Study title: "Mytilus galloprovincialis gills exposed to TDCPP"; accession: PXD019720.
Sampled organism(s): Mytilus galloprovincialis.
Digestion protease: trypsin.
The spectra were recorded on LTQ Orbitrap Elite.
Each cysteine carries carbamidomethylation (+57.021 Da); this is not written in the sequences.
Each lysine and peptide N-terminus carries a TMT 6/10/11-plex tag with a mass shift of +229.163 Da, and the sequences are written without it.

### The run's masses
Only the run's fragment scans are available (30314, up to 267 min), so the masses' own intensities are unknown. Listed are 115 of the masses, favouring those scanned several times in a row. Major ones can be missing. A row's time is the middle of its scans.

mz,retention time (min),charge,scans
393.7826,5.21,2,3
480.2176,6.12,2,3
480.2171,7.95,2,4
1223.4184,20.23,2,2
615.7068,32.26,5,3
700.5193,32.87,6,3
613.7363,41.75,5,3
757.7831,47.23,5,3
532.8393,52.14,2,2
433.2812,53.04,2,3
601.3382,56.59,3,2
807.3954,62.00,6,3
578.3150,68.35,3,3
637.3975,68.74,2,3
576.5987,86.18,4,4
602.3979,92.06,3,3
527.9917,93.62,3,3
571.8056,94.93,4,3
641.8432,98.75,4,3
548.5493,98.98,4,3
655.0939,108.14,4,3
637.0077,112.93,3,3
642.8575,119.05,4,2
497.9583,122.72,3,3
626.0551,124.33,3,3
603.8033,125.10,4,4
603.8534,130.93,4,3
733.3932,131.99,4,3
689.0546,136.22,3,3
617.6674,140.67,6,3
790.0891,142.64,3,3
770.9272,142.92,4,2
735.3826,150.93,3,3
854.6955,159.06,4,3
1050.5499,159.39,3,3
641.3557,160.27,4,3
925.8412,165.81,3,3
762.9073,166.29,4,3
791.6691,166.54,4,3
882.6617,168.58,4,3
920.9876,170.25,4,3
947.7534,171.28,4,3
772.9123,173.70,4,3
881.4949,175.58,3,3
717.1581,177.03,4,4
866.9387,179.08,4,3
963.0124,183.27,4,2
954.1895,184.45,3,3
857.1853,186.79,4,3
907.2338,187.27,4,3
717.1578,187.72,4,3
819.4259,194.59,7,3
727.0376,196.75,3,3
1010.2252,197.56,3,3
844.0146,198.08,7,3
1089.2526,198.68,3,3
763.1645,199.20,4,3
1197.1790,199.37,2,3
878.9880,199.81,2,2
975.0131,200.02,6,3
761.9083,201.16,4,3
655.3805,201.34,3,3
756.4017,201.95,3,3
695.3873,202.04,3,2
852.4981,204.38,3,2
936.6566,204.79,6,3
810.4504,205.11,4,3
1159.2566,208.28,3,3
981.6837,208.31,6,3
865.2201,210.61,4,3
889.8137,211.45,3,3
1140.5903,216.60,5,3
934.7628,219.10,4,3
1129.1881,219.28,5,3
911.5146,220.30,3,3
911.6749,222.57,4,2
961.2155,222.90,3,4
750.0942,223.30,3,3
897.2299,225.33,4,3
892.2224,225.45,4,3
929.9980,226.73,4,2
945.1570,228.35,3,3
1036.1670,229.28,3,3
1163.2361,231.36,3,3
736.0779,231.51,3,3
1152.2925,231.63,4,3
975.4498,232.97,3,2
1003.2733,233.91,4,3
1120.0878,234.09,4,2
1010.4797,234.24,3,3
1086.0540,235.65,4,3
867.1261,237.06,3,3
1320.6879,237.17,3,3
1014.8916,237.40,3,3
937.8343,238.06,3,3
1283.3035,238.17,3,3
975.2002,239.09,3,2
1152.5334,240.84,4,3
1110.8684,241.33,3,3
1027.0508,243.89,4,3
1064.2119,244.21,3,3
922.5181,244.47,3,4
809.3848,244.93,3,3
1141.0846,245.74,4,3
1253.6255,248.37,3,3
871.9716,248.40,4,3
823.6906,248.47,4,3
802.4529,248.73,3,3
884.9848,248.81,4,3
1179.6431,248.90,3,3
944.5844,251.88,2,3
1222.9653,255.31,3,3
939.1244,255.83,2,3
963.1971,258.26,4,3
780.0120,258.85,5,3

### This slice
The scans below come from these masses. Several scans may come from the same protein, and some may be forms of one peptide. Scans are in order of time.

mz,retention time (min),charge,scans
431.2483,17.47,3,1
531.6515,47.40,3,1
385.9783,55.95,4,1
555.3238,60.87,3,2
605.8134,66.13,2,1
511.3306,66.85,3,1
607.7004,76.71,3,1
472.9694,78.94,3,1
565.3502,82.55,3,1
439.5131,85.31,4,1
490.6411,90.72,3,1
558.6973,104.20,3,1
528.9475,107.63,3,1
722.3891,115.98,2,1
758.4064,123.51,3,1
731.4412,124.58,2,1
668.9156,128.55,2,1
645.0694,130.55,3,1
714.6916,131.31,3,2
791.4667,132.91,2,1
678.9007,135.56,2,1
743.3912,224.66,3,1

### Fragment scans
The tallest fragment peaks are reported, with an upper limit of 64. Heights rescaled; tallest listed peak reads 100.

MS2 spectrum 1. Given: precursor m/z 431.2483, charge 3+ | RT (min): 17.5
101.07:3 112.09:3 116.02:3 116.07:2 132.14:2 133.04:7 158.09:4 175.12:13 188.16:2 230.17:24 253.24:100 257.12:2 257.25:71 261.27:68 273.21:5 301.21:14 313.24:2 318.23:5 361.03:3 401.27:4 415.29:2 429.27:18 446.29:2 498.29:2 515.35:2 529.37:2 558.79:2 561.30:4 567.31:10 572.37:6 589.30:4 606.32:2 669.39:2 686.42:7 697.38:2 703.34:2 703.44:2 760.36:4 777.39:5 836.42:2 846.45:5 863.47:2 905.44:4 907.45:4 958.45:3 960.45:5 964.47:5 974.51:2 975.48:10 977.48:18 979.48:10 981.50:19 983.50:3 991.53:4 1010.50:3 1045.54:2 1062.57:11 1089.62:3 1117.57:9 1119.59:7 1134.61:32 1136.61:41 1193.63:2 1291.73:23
Peak assignments: 101.07 imm(Q), 112.09 imm(R-NH3), 133.04 imm(C(cam)), 158.09 y1-NH3, 175.12 y1, 230.17 cleaved tag, 273.21 a1, 301.21 b1, 401.27 a2, 429.27 b2, 515.35 y2-NH3, 561.30 a3, 572.37 y3-NH3, 589.30 b3, 686.42 y4-NH3, 703.34 b4, 703.44 y4, 760.36 b5, 846.45 y5-NH3, 863.47 y5, 974.51 y6-NH3, 991.53 y6, 1291.73 p
Proposed peptide: AQCNGKR, probability 0.99

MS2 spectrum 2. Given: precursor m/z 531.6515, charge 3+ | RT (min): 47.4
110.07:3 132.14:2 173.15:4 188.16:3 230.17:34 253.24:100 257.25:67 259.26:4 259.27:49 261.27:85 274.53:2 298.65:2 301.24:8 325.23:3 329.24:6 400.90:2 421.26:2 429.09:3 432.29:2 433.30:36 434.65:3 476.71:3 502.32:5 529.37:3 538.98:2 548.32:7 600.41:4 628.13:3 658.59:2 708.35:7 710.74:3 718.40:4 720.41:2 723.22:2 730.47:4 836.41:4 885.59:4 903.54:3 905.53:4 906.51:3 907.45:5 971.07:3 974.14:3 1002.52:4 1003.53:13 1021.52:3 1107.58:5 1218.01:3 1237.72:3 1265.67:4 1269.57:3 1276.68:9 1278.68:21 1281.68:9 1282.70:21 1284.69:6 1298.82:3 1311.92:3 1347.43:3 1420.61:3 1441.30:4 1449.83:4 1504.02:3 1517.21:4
Peak assignments: 230.17 cleaved tag, 301.24 a1, 329.24 b1, 433.30 y2, 548.32 y3, 708.35 y4, 836.41 y5, 885.59 b4, 907.45 y6
Proposed peptide: VKAQCN[Deamidated]GK, probability 0.90

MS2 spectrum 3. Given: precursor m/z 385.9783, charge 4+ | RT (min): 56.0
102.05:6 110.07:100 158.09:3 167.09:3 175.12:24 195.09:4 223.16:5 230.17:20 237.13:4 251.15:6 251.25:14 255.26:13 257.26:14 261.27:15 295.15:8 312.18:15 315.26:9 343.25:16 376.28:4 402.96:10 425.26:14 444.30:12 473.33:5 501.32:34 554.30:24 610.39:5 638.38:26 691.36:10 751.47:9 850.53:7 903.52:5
Peak assignments: 102.05 imm(E), 110.07 imm(H), 158.09 y1-NH3, 167.09 internal GH-CO, 175.12 y1, 195.09 internal GH, 223.16 internal HL-CO, 230.17 cleaved tag, 237.13 internal VH, 251.15 internal HL, 295.15 y2-NH3, 312.18 y2, 315.26 a1, 343.25 b1, 425.26 y3, 444.30 b2, 473.33 a3, 501.32 b3, 554.30 y4, 610.39 a4, 638.38 b4, 691.36 y5, 751.47 b5, 850.53 b6, 903.52 y7
Proposed peptide: ITGHLVHELHR, probability 0.99

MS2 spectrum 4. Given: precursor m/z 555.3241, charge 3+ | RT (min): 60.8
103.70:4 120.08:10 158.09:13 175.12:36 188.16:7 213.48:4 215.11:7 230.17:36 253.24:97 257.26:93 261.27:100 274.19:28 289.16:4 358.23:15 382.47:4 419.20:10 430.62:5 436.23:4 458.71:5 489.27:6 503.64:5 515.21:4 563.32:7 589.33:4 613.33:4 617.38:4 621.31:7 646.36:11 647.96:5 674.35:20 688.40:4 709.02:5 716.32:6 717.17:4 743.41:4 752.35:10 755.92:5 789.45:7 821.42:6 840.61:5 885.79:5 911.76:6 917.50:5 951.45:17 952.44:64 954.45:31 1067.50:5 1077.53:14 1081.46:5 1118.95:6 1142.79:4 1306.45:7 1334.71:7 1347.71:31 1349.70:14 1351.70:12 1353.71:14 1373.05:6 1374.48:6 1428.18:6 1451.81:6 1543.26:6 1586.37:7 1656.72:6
Peak assignments: 158.09 y1-NH3, 175.12 y1, 230.17 cleaved tag, 274.19 y2, 589.33 y5, 688.40 y6, 789.45 y7, 917.50 y8, 1077.53 y9
Proposed peptide: KCQTVSVEVR, probability 0.90
Likely co-fragmented peptide: QMGQFGGR (2+), giving 289.16 y3, 436.23 y4, 489.27 b2, 621.31 y6, 674.35 b4, 752.35 y7, 821.42 b5

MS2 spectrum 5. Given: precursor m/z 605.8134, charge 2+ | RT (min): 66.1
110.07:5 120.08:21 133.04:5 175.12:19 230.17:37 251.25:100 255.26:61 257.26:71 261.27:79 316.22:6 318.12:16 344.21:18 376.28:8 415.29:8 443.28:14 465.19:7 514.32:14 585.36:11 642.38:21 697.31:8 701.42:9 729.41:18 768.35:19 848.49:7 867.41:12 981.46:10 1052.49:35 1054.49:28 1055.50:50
Peak assignments: 120.08 imm(F), 133.04 imm(C(cam)), 175.12 y1, 230.17 cleaved tag, 316.22 a1, 318.12 y2-NH3, 344.21 b1, 415.29 a2, 443.28 b2, 465.19 y3-NH3, 514.32 b3, 585.36 b4, 642.38 b5, 697.31 y6, 701.42 a6, 729.41 b6, 768.35 y7, 867.41 y8
Proposed peptide: NVAAGSFCR, probability 0.99

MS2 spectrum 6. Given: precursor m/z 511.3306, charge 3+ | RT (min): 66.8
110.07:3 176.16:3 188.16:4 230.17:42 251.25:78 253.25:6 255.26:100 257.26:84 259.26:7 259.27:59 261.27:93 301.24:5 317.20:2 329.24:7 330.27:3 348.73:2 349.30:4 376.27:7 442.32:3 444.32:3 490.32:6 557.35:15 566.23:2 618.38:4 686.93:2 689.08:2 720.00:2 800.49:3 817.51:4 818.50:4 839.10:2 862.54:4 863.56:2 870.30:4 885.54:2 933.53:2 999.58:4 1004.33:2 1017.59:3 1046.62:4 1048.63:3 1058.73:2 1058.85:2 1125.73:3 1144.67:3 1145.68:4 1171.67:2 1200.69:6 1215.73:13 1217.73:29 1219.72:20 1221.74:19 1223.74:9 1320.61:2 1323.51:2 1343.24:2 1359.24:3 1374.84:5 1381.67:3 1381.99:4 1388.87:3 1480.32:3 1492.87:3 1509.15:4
Peak assignments: 230.17 cleaved tag, 301.24 a1, 329.24 b1, 376.27 y1, 442.32 b2, 490.32 y2, 557.35 b3, 618.38 y3
Proposed peptide: VLDKQNK, probability 0.90

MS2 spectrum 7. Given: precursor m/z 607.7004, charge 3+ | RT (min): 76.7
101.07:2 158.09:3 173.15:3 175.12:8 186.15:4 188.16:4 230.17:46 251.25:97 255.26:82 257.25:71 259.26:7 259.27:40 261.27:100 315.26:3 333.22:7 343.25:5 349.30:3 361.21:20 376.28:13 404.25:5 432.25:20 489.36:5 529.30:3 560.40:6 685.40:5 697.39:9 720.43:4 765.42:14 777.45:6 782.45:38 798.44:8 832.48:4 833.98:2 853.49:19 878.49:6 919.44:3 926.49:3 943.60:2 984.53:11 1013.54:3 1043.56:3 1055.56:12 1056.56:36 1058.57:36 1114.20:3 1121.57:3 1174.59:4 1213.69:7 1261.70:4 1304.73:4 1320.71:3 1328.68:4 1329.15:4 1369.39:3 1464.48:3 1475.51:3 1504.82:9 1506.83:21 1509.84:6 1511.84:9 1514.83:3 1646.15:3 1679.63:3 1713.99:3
Peak assignments: 230.17 cleaved tag, 315.26 a1, 343.25 b1, 376.28 y1, 489.36 y2, 560.40 y3, 720.43 y4, 777.45 y5, 878.49 y6, 943.60 b4, 1121.57 y8, 1261.70 b7
Proposed peptide: IKNETGCAIK, probability 0.90

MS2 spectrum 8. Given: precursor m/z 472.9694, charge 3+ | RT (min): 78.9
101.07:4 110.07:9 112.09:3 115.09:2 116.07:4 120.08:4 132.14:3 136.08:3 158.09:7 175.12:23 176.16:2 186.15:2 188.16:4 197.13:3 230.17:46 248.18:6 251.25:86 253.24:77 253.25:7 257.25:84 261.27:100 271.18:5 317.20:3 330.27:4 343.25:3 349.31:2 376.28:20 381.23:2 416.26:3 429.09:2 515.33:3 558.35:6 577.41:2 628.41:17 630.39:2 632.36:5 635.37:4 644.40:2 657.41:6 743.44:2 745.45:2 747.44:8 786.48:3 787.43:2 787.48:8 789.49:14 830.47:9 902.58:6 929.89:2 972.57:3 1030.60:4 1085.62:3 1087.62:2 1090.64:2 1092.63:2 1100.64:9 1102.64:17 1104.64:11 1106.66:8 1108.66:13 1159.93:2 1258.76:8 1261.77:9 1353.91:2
Peak assignments: 101.07 imm(Q), 112.09 imm(R-NH3), 158.09 y1-NH3, 175.12 y1, 230.17 cleaved tag, 271.18 y2-NH3, 416.26 y3, 515.33 y4, 628.41 y5, 743.44 y6, 789.49 b3, 830.47 y7, 902.58 b4
Proposed peptide: KSDIVQLR, probability 0.90

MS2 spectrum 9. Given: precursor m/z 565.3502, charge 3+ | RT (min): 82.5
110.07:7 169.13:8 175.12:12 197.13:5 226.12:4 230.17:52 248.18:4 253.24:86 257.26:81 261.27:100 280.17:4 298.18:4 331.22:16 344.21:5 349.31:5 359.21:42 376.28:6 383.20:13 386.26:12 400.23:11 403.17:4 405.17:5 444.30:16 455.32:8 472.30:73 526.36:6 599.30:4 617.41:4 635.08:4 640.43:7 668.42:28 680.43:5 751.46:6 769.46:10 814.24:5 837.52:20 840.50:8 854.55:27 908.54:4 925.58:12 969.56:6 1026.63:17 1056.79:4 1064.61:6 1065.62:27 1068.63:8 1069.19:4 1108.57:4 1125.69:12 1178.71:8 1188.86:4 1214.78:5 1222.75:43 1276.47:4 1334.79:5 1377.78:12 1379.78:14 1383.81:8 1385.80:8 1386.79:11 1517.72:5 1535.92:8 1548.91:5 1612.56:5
Peak assignments: 175.12 y1, 230.17 cleaved tag, 280.17 internal PVT-H2O, 298.18 internal PVT, 331.22 a1, 359.21 b1, 383.20 y3-NH3, 400.23 y3, 444.30 a2, 472.30 b2, 526.36 internal APK, 640.43 a4, 668.42 b4, 680.43 internal PKPQ, 751.46 b5-H2O, 769.46 b5, 837.52 y5-NH3, 840.50 b6, 854.55 y5, 908.54 y6-NH3, 925.58 y6, 1026.63 y7, 1125.69 y8, 1222.75 y9
Proposed peptide: ELPVTAPKPQR, probability 0.99

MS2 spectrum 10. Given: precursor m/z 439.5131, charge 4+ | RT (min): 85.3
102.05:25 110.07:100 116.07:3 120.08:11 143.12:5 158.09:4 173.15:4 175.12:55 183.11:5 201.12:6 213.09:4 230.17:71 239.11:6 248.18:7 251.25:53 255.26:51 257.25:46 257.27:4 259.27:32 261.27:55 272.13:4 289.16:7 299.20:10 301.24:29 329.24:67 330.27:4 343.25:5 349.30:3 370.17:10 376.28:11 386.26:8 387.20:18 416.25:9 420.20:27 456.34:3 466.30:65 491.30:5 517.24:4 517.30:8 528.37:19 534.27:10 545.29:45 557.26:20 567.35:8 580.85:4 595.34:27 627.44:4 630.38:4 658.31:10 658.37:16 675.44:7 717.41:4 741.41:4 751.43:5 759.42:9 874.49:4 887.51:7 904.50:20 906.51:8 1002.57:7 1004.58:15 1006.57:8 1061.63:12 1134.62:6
Peak assignments: 110.07 imm(H), 120.08 imm(F), 158.09 y1-NH3, 175.12 y1, 230.17 cleaved tag, 272.13 y2-H2O, 301.24 a1, 329.24 b1, 370.17 y3-NH3, 387.20 y3, 466.30 b2, 517.24 y4-NH3, 528.37 internal GIK, 534.27 y4, 567.35 a3, 580.85 y8^2, 595.34 b3, 627.44 internal VGIK, 675.44 internal GIKF, 717.41 internal KFPD, 751.43 b5, 874.49 y5-NH3, 1061.63 y7
Proposed peptide: VHEVGIKFPDR, probability 0.99

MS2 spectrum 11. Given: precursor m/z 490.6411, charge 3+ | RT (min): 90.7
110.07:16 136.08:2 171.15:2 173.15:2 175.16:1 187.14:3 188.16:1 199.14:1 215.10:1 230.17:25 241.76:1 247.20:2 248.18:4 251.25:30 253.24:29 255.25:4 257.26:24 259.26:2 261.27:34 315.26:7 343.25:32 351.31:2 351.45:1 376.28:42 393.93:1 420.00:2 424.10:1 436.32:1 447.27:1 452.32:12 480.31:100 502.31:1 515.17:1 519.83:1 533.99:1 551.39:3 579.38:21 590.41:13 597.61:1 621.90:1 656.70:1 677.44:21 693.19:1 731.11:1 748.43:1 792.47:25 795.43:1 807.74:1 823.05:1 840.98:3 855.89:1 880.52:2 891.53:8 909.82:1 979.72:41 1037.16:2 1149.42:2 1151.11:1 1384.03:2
Peak assignments: 110.07 imm(H), 171.15 internal VV-CO, 199.14 internal VV, 215.10 internal VD, 230.17 cleaved tag, 315.26 a1, 343.25 b1, 376.28 y1, 452.32 a2, 480.31 b2, 551.39 a3, 579.38 b3, 590.41 y3, 677.44 y4, 792.47 y5, 891.53 y6
Proposed peptide: LHVVDSTIK, probability 0.99

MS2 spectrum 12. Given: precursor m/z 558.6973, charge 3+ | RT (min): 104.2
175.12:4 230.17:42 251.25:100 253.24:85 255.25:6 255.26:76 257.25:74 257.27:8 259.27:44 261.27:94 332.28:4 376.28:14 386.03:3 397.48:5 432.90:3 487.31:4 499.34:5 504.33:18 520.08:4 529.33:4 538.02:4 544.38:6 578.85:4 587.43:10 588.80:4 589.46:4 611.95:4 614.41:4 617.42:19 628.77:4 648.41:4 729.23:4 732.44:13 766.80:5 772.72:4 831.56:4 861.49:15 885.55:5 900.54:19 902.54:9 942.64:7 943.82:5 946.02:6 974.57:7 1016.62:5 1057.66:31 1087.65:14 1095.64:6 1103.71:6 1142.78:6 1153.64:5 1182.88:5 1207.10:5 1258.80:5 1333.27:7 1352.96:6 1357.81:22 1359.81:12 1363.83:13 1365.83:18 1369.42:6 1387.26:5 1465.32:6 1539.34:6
Peak assignments: 230.17 cleaved tag, 376.28 y1, 487.31 y2-NH3, 504.33 y2, 529.33 b5^2, 587.43 b1, 617.42 y3, 732.44 y4, 861.49 y5, 942.64 b4, 974.57 y6, 1057.66 b5, 1087.65 y7
Proposed peptide: KLIEDIQK, probability 0.99

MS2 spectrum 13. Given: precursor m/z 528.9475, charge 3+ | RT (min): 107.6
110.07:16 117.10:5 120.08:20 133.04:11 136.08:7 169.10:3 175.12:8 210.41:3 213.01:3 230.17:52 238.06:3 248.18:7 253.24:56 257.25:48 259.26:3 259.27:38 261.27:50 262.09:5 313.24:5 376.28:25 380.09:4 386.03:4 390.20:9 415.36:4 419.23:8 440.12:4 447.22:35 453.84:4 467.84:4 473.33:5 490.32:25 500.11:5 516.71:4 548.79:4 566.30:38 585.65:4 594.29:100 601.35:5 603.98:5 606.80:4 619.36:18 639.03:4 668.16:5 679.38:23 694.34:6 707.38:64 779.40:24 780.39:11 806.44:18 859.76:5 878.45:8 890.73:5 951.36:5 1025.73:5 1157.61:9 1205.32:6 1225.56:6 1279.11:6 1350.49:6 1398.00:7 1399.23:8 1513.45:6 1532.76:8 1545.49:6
Peak assignments: 120.08 imm(F), 133.04 imm(C(cam)), 230.17 cleaved tag, 376.28 y1, 390.20 b1, 419.23 a2, 447.22 b2, 490.32 y2, 566.30 a3, 594.29 b3, 601.35 y3-H2O, 619.36 y3, 679.38 a4, 707.38 b4, 779.40 y4, 806.44 b5, 878.45 y5
Proposed peptide: CGFIVCENK, probability 0.99

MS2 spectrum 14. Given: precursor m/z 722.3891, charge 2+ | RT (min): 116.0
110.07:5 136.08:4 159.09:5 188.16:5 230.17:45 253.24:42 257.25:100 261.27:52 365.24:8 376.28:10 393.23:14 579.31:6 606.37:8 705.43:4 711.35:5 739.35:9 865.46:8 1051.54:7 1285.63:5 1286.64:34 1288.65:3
Peak assignments: 136.08 imm(Y), 159.09 imm(W), 230.17 cleaved tag, 365.24 a1, 376.28 y1, 393.23 b1, 579.31 b2, 606.37 y3, 705.43 y4, 711.35 a3, 739.35 b3, 865.46 y5, 1051.54 y6
Proposed peptide: YWCVTEK, probability 0.99

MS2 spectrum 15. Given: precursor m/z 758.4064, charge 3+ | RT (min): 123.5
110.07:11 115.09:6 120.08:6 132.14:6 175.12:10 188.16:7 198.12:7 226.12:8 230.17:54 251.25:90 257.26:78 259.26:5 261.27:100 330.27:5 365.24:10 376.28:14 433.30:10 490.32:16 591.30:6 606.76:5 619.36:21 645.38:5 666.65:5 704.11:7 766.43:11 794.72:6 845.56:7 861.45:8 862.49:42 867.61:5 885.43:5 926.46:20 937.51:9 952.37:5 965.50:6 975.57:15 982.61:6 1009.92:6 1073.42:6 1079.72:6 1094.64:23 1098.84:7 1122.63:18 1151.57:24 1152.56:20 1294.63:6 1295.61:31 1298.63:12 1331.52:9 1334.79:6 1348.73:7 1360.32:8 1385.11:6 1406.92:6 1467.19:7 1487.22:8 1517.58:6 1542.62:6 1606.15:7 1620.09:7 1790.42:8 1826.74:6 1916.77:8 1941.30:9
Peak assignments: 120.08 imm(F), 230.17 cleaved tag, 376.28 y1, 433.30 y2, 490.32 y3, 619.36 y4, 766.43 y5, 862.49 b3, 926.46 y6, 975.57 b4, 1094.64 a5, 1122.63 b5, 1151.57 y8, 1298.63 y9
Proposed peptide: CKDIFPQCFEGGK, probability 0.99

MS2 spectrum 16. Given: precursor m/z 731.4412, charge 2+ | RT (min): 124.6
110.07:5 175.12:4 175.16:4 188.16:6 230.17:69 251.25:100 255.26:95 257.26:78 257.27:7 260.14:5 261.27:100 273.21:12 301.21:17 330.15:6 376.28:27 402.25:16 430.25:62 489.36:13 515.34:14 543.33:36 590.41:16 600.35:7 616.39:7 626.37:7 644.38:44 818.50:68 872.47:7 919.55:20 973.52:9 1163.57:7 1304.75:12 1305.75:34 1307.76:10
Peak assignments: 230.17 cleaved tag, 273.21 a1, 301.21 b1, 330.15 internal TPM, 376.28 y1, 402.25 a2, 430.25 b2, 489.36 y2, 515.34 a3, 543.33 b3, 590.41 y3, 616.39 a4, 626.37 b4-H2O, 644.38 b4, 818.50 y5, 872.47 b6, 919.55 y6, 973.52 b7
Proposed peptide: AEITPMTLK, probability 0.99

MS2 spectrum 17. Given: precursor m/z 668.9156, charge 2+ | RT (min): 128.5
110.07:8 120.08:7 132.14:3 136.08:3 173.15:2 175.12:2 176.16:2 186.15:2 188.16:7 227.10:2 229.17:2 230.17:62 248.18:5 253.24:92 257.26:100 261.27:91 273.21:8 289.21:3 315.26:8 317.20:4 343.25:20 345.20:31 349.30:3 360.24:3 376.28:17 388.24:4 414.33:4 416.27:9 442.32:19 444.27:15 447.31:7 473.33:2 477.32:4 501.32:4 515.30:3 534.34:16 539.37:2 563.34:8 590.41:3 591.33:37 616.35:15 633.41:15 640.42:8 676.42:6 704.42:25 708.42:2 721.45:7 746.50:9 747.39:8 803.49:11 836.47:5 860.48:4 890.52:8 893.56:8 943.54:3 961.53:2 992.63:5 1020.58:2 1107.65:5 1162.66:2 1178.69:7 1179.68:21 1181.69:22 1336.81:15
Peak assignments: 120.08 imm(F), 230.17 cleaved tag, 317.20 a1, 345.20 b1, 376.28 y1, 416.27 a2, 444.27 b2, 447.31 y2, 534.34 y3, 563.34 a3, 591.33 b3, 633.41 y4, 676.42 a4, 704.42 b4, 746.50 y5, 803.49 b5, 890.52 b6, 893.56 y6, 943.54 b7-H2O, 992.63 y7
Proposed peptide: DVFIVSAK, probability 0.99

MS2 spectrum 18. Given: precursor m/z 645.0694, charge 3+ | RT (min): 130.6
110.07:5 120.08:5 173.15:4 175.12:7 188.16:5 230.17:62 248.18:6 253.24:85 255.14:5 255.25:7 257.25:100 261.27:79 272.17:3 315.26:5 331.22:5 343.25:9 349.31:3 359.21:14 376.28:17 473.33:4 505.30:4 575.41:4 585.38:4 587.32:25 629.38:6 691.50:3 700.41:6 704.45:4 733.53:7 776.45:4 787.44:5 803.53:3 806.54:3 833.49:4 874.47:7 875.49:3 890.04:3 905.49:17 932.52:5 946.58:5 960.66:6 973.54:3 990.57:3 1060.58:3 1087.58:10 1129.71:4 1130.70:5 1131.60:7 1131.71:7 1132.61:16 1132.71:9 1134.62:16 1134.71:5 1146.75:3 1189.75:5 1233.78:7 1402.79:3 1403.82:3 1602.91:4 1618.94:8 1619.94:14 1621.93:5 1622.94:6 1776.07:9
Peak assignments: 230.17 cleaved tag, 331.22 a1, 359.21 b1, 376.28 y1, 587.32 b3, 700.41 b4, 733.53 y2, 787.44 b5, 874.47 b6, 960.66 y4, 973.54 b7, 1087.58 b8, 1146.75 y6, 1233.78 y7
Proposed peptide: EIDLSSVNLKK, probability 0.99

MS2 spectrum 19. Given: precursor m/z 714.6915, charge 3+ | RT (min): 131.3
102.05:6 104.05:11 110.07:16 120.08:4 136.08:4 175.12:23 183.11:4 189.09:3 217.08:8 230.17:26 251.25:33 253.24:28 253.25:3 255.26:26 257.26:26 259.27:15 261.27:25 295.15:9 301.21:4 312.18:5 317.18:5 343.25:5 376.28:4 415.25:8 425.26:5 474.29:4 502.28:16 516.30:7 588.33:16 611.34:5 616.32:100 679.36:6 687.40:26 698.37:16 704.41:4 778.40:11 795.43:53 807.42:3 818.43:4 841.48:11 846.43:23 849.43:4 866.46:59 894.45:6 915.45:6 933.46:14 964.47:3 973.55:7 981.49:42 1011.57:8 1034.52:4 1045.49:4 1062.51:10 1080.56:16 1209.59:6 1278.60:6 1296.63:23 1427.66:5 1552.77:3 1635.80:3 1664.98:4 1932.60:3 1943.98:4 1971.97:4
Peak assignments: 102.05 imm(E), 104.05 imm(M), 110.07 imm(H), 175.12 y1, 189.09 internal SE-CO, 217.08 internal SE, 230.17 cleaved tag, 295.15 y2-NH3, 301.21 b1, 312.18 y2, 415.25 b2, 425.26 y3, 474.29 a3, 502.28 b3, 588.33 a4, 611.34 y4, 616.32 b4, 698.37 y5, 778.40 y6-NH3, 795.43 y6, 818.43 a6, 846.43 b6, 849.43 y7-NH3, 866.46 y7, 915.45 b7-H2O, 933.46 b7, 964.47 y8-NH3, 981.49 y8, 1034.52 a8, 1062.51 b8, 1080.56 y9, 1209.59 y10, 1296.63 y11, 1427.66 y12
Proposed peptide: ANSNVMSEVDAPSWLHR, probability 0.99

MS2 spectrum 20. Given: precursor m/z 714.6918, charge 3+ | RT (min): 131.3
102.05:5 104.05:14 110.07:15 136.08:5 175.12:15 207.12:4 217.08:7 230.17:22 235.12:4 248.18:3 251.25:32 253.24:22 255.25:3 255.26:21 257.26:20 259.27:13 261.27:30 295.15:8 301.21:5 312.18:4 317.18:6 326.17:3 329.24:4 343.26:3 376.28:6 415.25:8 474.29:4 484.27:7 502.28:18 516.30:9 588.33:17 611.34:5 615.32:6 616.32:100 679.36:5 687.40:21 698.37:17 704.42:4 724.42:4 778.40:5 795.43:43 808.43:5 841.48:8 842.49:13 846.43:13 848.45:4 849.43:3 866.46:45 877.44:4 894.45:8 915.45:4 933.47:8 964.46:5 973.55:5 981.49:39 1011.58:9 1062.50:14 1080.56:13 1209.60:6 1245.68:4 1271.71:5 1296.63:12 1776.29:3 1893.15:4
The same precursor as scan 19 and at about the same time. The peaks in common include scan 19's y4, y5, y6, y7, y8, y9, y10 and y11.
Peak assignments: 102.05 imm(E), 104.05 imm(M), 110.07 imm(H), 175.12 y1, 217.08 internal SE, 230.17 cleaved tag, 295.15 y2-NH3, 301.21 b1, 312.18 y2, 415.25 b2, 474.29 a3, 484.27 b3-H2O, 502.28 b3, 588.33 a4, 611.34 y4, 616.32 b4, 698.37 y5, 778.40 y6-NH3, 795.43 y6, 846.43 b6, 848.45 y7-H2O, 849.43 y7-NH3, 866.46 y7, 915.45 b7-H2O, 933.47 b7, 964.46 y8-NH3, 981.49 y8, 1062.50 b8, 1080.56 y9, 1209.60 y10, 1296.63 y11
Proposed peptide: ANSNVMSEVDAPSWLHR, probability 0.99

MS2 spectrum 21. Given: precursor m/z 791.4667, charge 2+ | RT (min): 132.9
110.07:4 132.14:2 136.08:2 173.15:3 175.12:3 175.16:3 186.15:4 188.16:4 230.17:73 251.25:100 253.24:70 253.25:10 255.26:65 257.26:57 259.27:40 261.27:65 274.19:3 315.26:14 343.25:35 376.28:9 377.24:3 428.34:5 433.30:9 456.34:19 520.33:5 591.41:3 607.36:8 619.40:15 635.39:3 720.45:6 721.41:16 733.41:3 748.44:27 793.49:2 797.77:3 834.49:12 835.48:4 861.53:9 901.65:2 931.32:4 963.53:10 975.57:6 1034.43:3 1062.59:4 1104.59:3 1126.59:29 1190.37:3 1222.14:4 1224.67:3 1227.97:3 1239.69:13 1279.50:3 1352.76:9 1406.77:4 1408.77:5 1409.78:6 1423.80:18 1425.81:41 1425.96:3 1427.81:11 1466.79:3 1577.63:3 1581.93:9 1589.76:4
Peak assignments: 136.08 imm(Y), 230.17 cleaved tag, 315.26 a1, 343.25 b1, 376.28 y1, 428.34 a2, 433.30 y2, 456.34 b2, 520.33 y3, 591.41 a3, 607.36 y4, 619.40 b3, 720.45 a4, 721.41 y5, 748.44 b4, 834.49 y6, 861.53 b5, 963.53 y7, 975.57 b6, 1126.59 y8, 1239.69 y9, 1581.93 p
Proposed peptide: LIYELNSSGK, probability 0.99

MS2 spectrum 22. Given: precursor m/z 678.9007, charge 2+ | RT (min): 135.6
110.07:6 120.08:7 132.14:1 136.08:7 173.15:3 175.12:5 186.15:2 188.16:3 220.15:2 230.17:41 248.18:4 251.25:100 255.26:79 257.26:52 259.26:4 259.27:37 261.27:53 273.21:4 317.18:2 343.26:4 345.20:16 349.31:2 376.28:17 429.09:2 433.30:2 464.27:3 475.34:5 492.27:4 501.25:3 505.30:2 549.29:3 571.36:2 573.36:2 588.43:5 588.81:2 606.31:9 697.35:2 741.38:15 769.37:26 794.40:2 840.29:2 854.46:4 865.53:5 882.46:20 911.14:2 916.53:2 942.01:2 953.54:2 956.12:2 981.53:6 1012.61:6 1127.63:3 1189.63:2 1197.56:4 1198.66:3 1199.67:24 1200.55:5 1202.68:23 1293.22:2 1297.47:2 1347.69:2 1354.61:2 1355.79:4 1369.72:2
Peak assignments: 120.08 imm(F), 136.08 imm(Y), 230.17 cleaved tag, 345.20 b1, 376.28 y1, 464.27 a2, 475.34 y2, 492.27 b2, 549.29 b3, 588.43 y3, 606.31 b4, 741.38 a5, 769.37 b5, 854.46 a6, 865.53 y6, 882.46 b6, 953.54 a7, 981.53 b7, 1012.61 y7
Proposed peptide: DFGGYLVK, probability 0.99

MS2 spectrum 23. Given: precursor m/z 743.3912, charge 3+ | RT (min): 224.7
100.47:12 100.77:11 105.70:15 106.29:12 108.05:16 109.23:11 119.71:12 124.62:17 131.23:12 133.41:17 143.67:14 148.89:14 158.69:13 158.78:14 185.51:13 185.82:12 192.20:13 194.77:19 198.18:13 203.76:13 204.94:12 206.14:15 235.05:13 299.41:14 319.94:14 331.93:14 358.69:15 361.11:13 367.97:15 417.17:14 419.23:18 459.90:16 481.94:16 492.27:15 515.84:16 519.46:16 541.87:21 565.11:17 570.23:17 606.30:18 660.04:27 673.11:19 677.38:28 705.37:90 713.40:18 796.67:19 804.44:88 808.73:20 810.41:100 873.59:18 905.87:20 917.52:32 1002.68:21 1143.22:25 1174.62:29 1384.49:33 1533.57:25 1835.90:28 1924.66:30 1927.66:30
Peak assignments: 492.27 b2, 606.30 b4, 677.38 a5, 705.37 b5, 804.44 b6, 810.41 y8, 917.52 b7, 1174.62 b10
Proposed peptide: FN[Deamidated]GGVVIAADMLGSYGSLAR, probability 0.90

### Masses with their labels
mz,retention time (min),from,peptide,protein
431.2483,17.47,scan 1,AQCNGKR,SUEL-type lectin domain-containing protein (A0A8B6CG91)
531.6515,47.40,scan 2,VKAQCN[Deamidated]GK,SUEL-type lectin domain-containing protein (A0A8B6CG91)
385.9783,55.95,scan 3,ITGHLVHELHR,Acetyl-CoA acyltransferase 2 (A0A8B6EIG3)
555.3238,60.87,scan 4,KCQTVSVEVR,K Homology domain-containing protein (A0A8B6CAW3)
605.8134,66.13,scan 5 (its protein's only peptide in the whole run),NVAAGSFCR,G8 domain-containing protein (A0A8B6BGH7) (rests on one peptide)
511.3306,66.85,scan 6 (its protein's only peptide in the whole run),VLDKQNK,Calmodulin (A0A8B6H905) (rests on one peptide)
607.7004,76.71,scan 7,IKNETGCAIK,K Homology domain-containing protein (A0A8B6CAW3)
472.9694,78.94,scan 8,KSDIVQLR,K Homology domain-containing protein (A0A8B6CAW3)
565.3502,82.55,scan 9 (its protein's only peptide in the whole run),ELPVTAPKPQR,Uncharacterized protein (A0A8B6CHD6) (rests on one peptide)
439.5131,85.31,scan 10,VHEVGIKFPDR,K Homology domain-containing protein (A0A8B6CAW3)
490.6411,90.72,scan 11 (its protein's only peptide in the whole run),LHVVDSTIK,Tubulin-folding cofactor B (A0A8B6E569) (rests on one peptide)
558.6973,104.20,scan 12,KLIEDIQK,K Homology domain-containing protein (A0A8B6CAW3)
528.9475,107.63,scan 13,CGFIVCENK,SUEL-type lectin domain-containing protein (A0A8B6CG91)
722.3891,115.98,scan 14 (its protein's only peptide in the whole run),YWCVTEK,Cell wall hydrolase SleB domain-containing protein (A0A8B6F272) (rests on one peptide)
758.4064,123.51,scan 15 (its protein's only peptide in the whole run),CKDIFPQCFEGGK,Mitochondrial import receptor subunit TOM40 (A0A8B6EVJ7) (rests on one peptide)
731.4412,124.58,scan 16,AEITPMTLK,Acetyl-CoA acyltransferase 2 (A0A8B6EIG3)
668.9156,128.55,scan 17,DVFIVSAK,Acetyl-CoA acyltransferase 2 (A0A8B6EIG3)
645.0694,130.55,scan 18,EIDLSSVNLKK,Mesencephalic astrocyte-derived neurotrophic factor homolog (A0A8B6DAP3)
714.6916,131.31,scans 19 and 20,ANSNVMSEVDAPSWLHR,K Homology domain-containing protein (A0A8B6CAW3)
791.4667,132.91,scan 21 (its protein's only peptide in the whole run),LIYELNSSGK,Cilia- and flagella-associated protein 70 (A0A8B6DL90) (rests on one peptide)
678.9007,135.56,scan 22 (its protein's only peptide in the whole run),DFGGYLVK,C-type lectin domain-containing protein (A0A8B6BSB3) (rests on one peptide)
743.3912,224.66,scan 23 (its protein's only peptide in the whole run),FN[Deamidated]GGVVIAADMLGSYGSLAR,Proteasome subunit beta (A0A8B6BMX1) (rests on one peptide)

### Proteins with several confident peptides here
- Scans 1, 2 and 13: 3 peptides of SUEL-type lectin domain-containing protein (MGAL_10B065918, A0A8B6CG91). These scans cover residues 22-30 and 76-84 of its 125 residues.
- Scans 3, 16 and 17: 3 peptides of Acetyl-CoA acyltransferase 2 (MGAL_10B026867, A0A8B6EIG3). These scans cover residues 9-16, 204-212 and 364-374 of its 399 residues.
- Scans 4, 7, 8, 10, 12, 19 and 20: 6 peptides of K Homology domain-containing protein (MGAL_10B007732, A0A8B6CAW3). These scans cover residues 284-293, 351-367, 451-460, 540-547, 631-638 and 892-902 of its 1268 residues.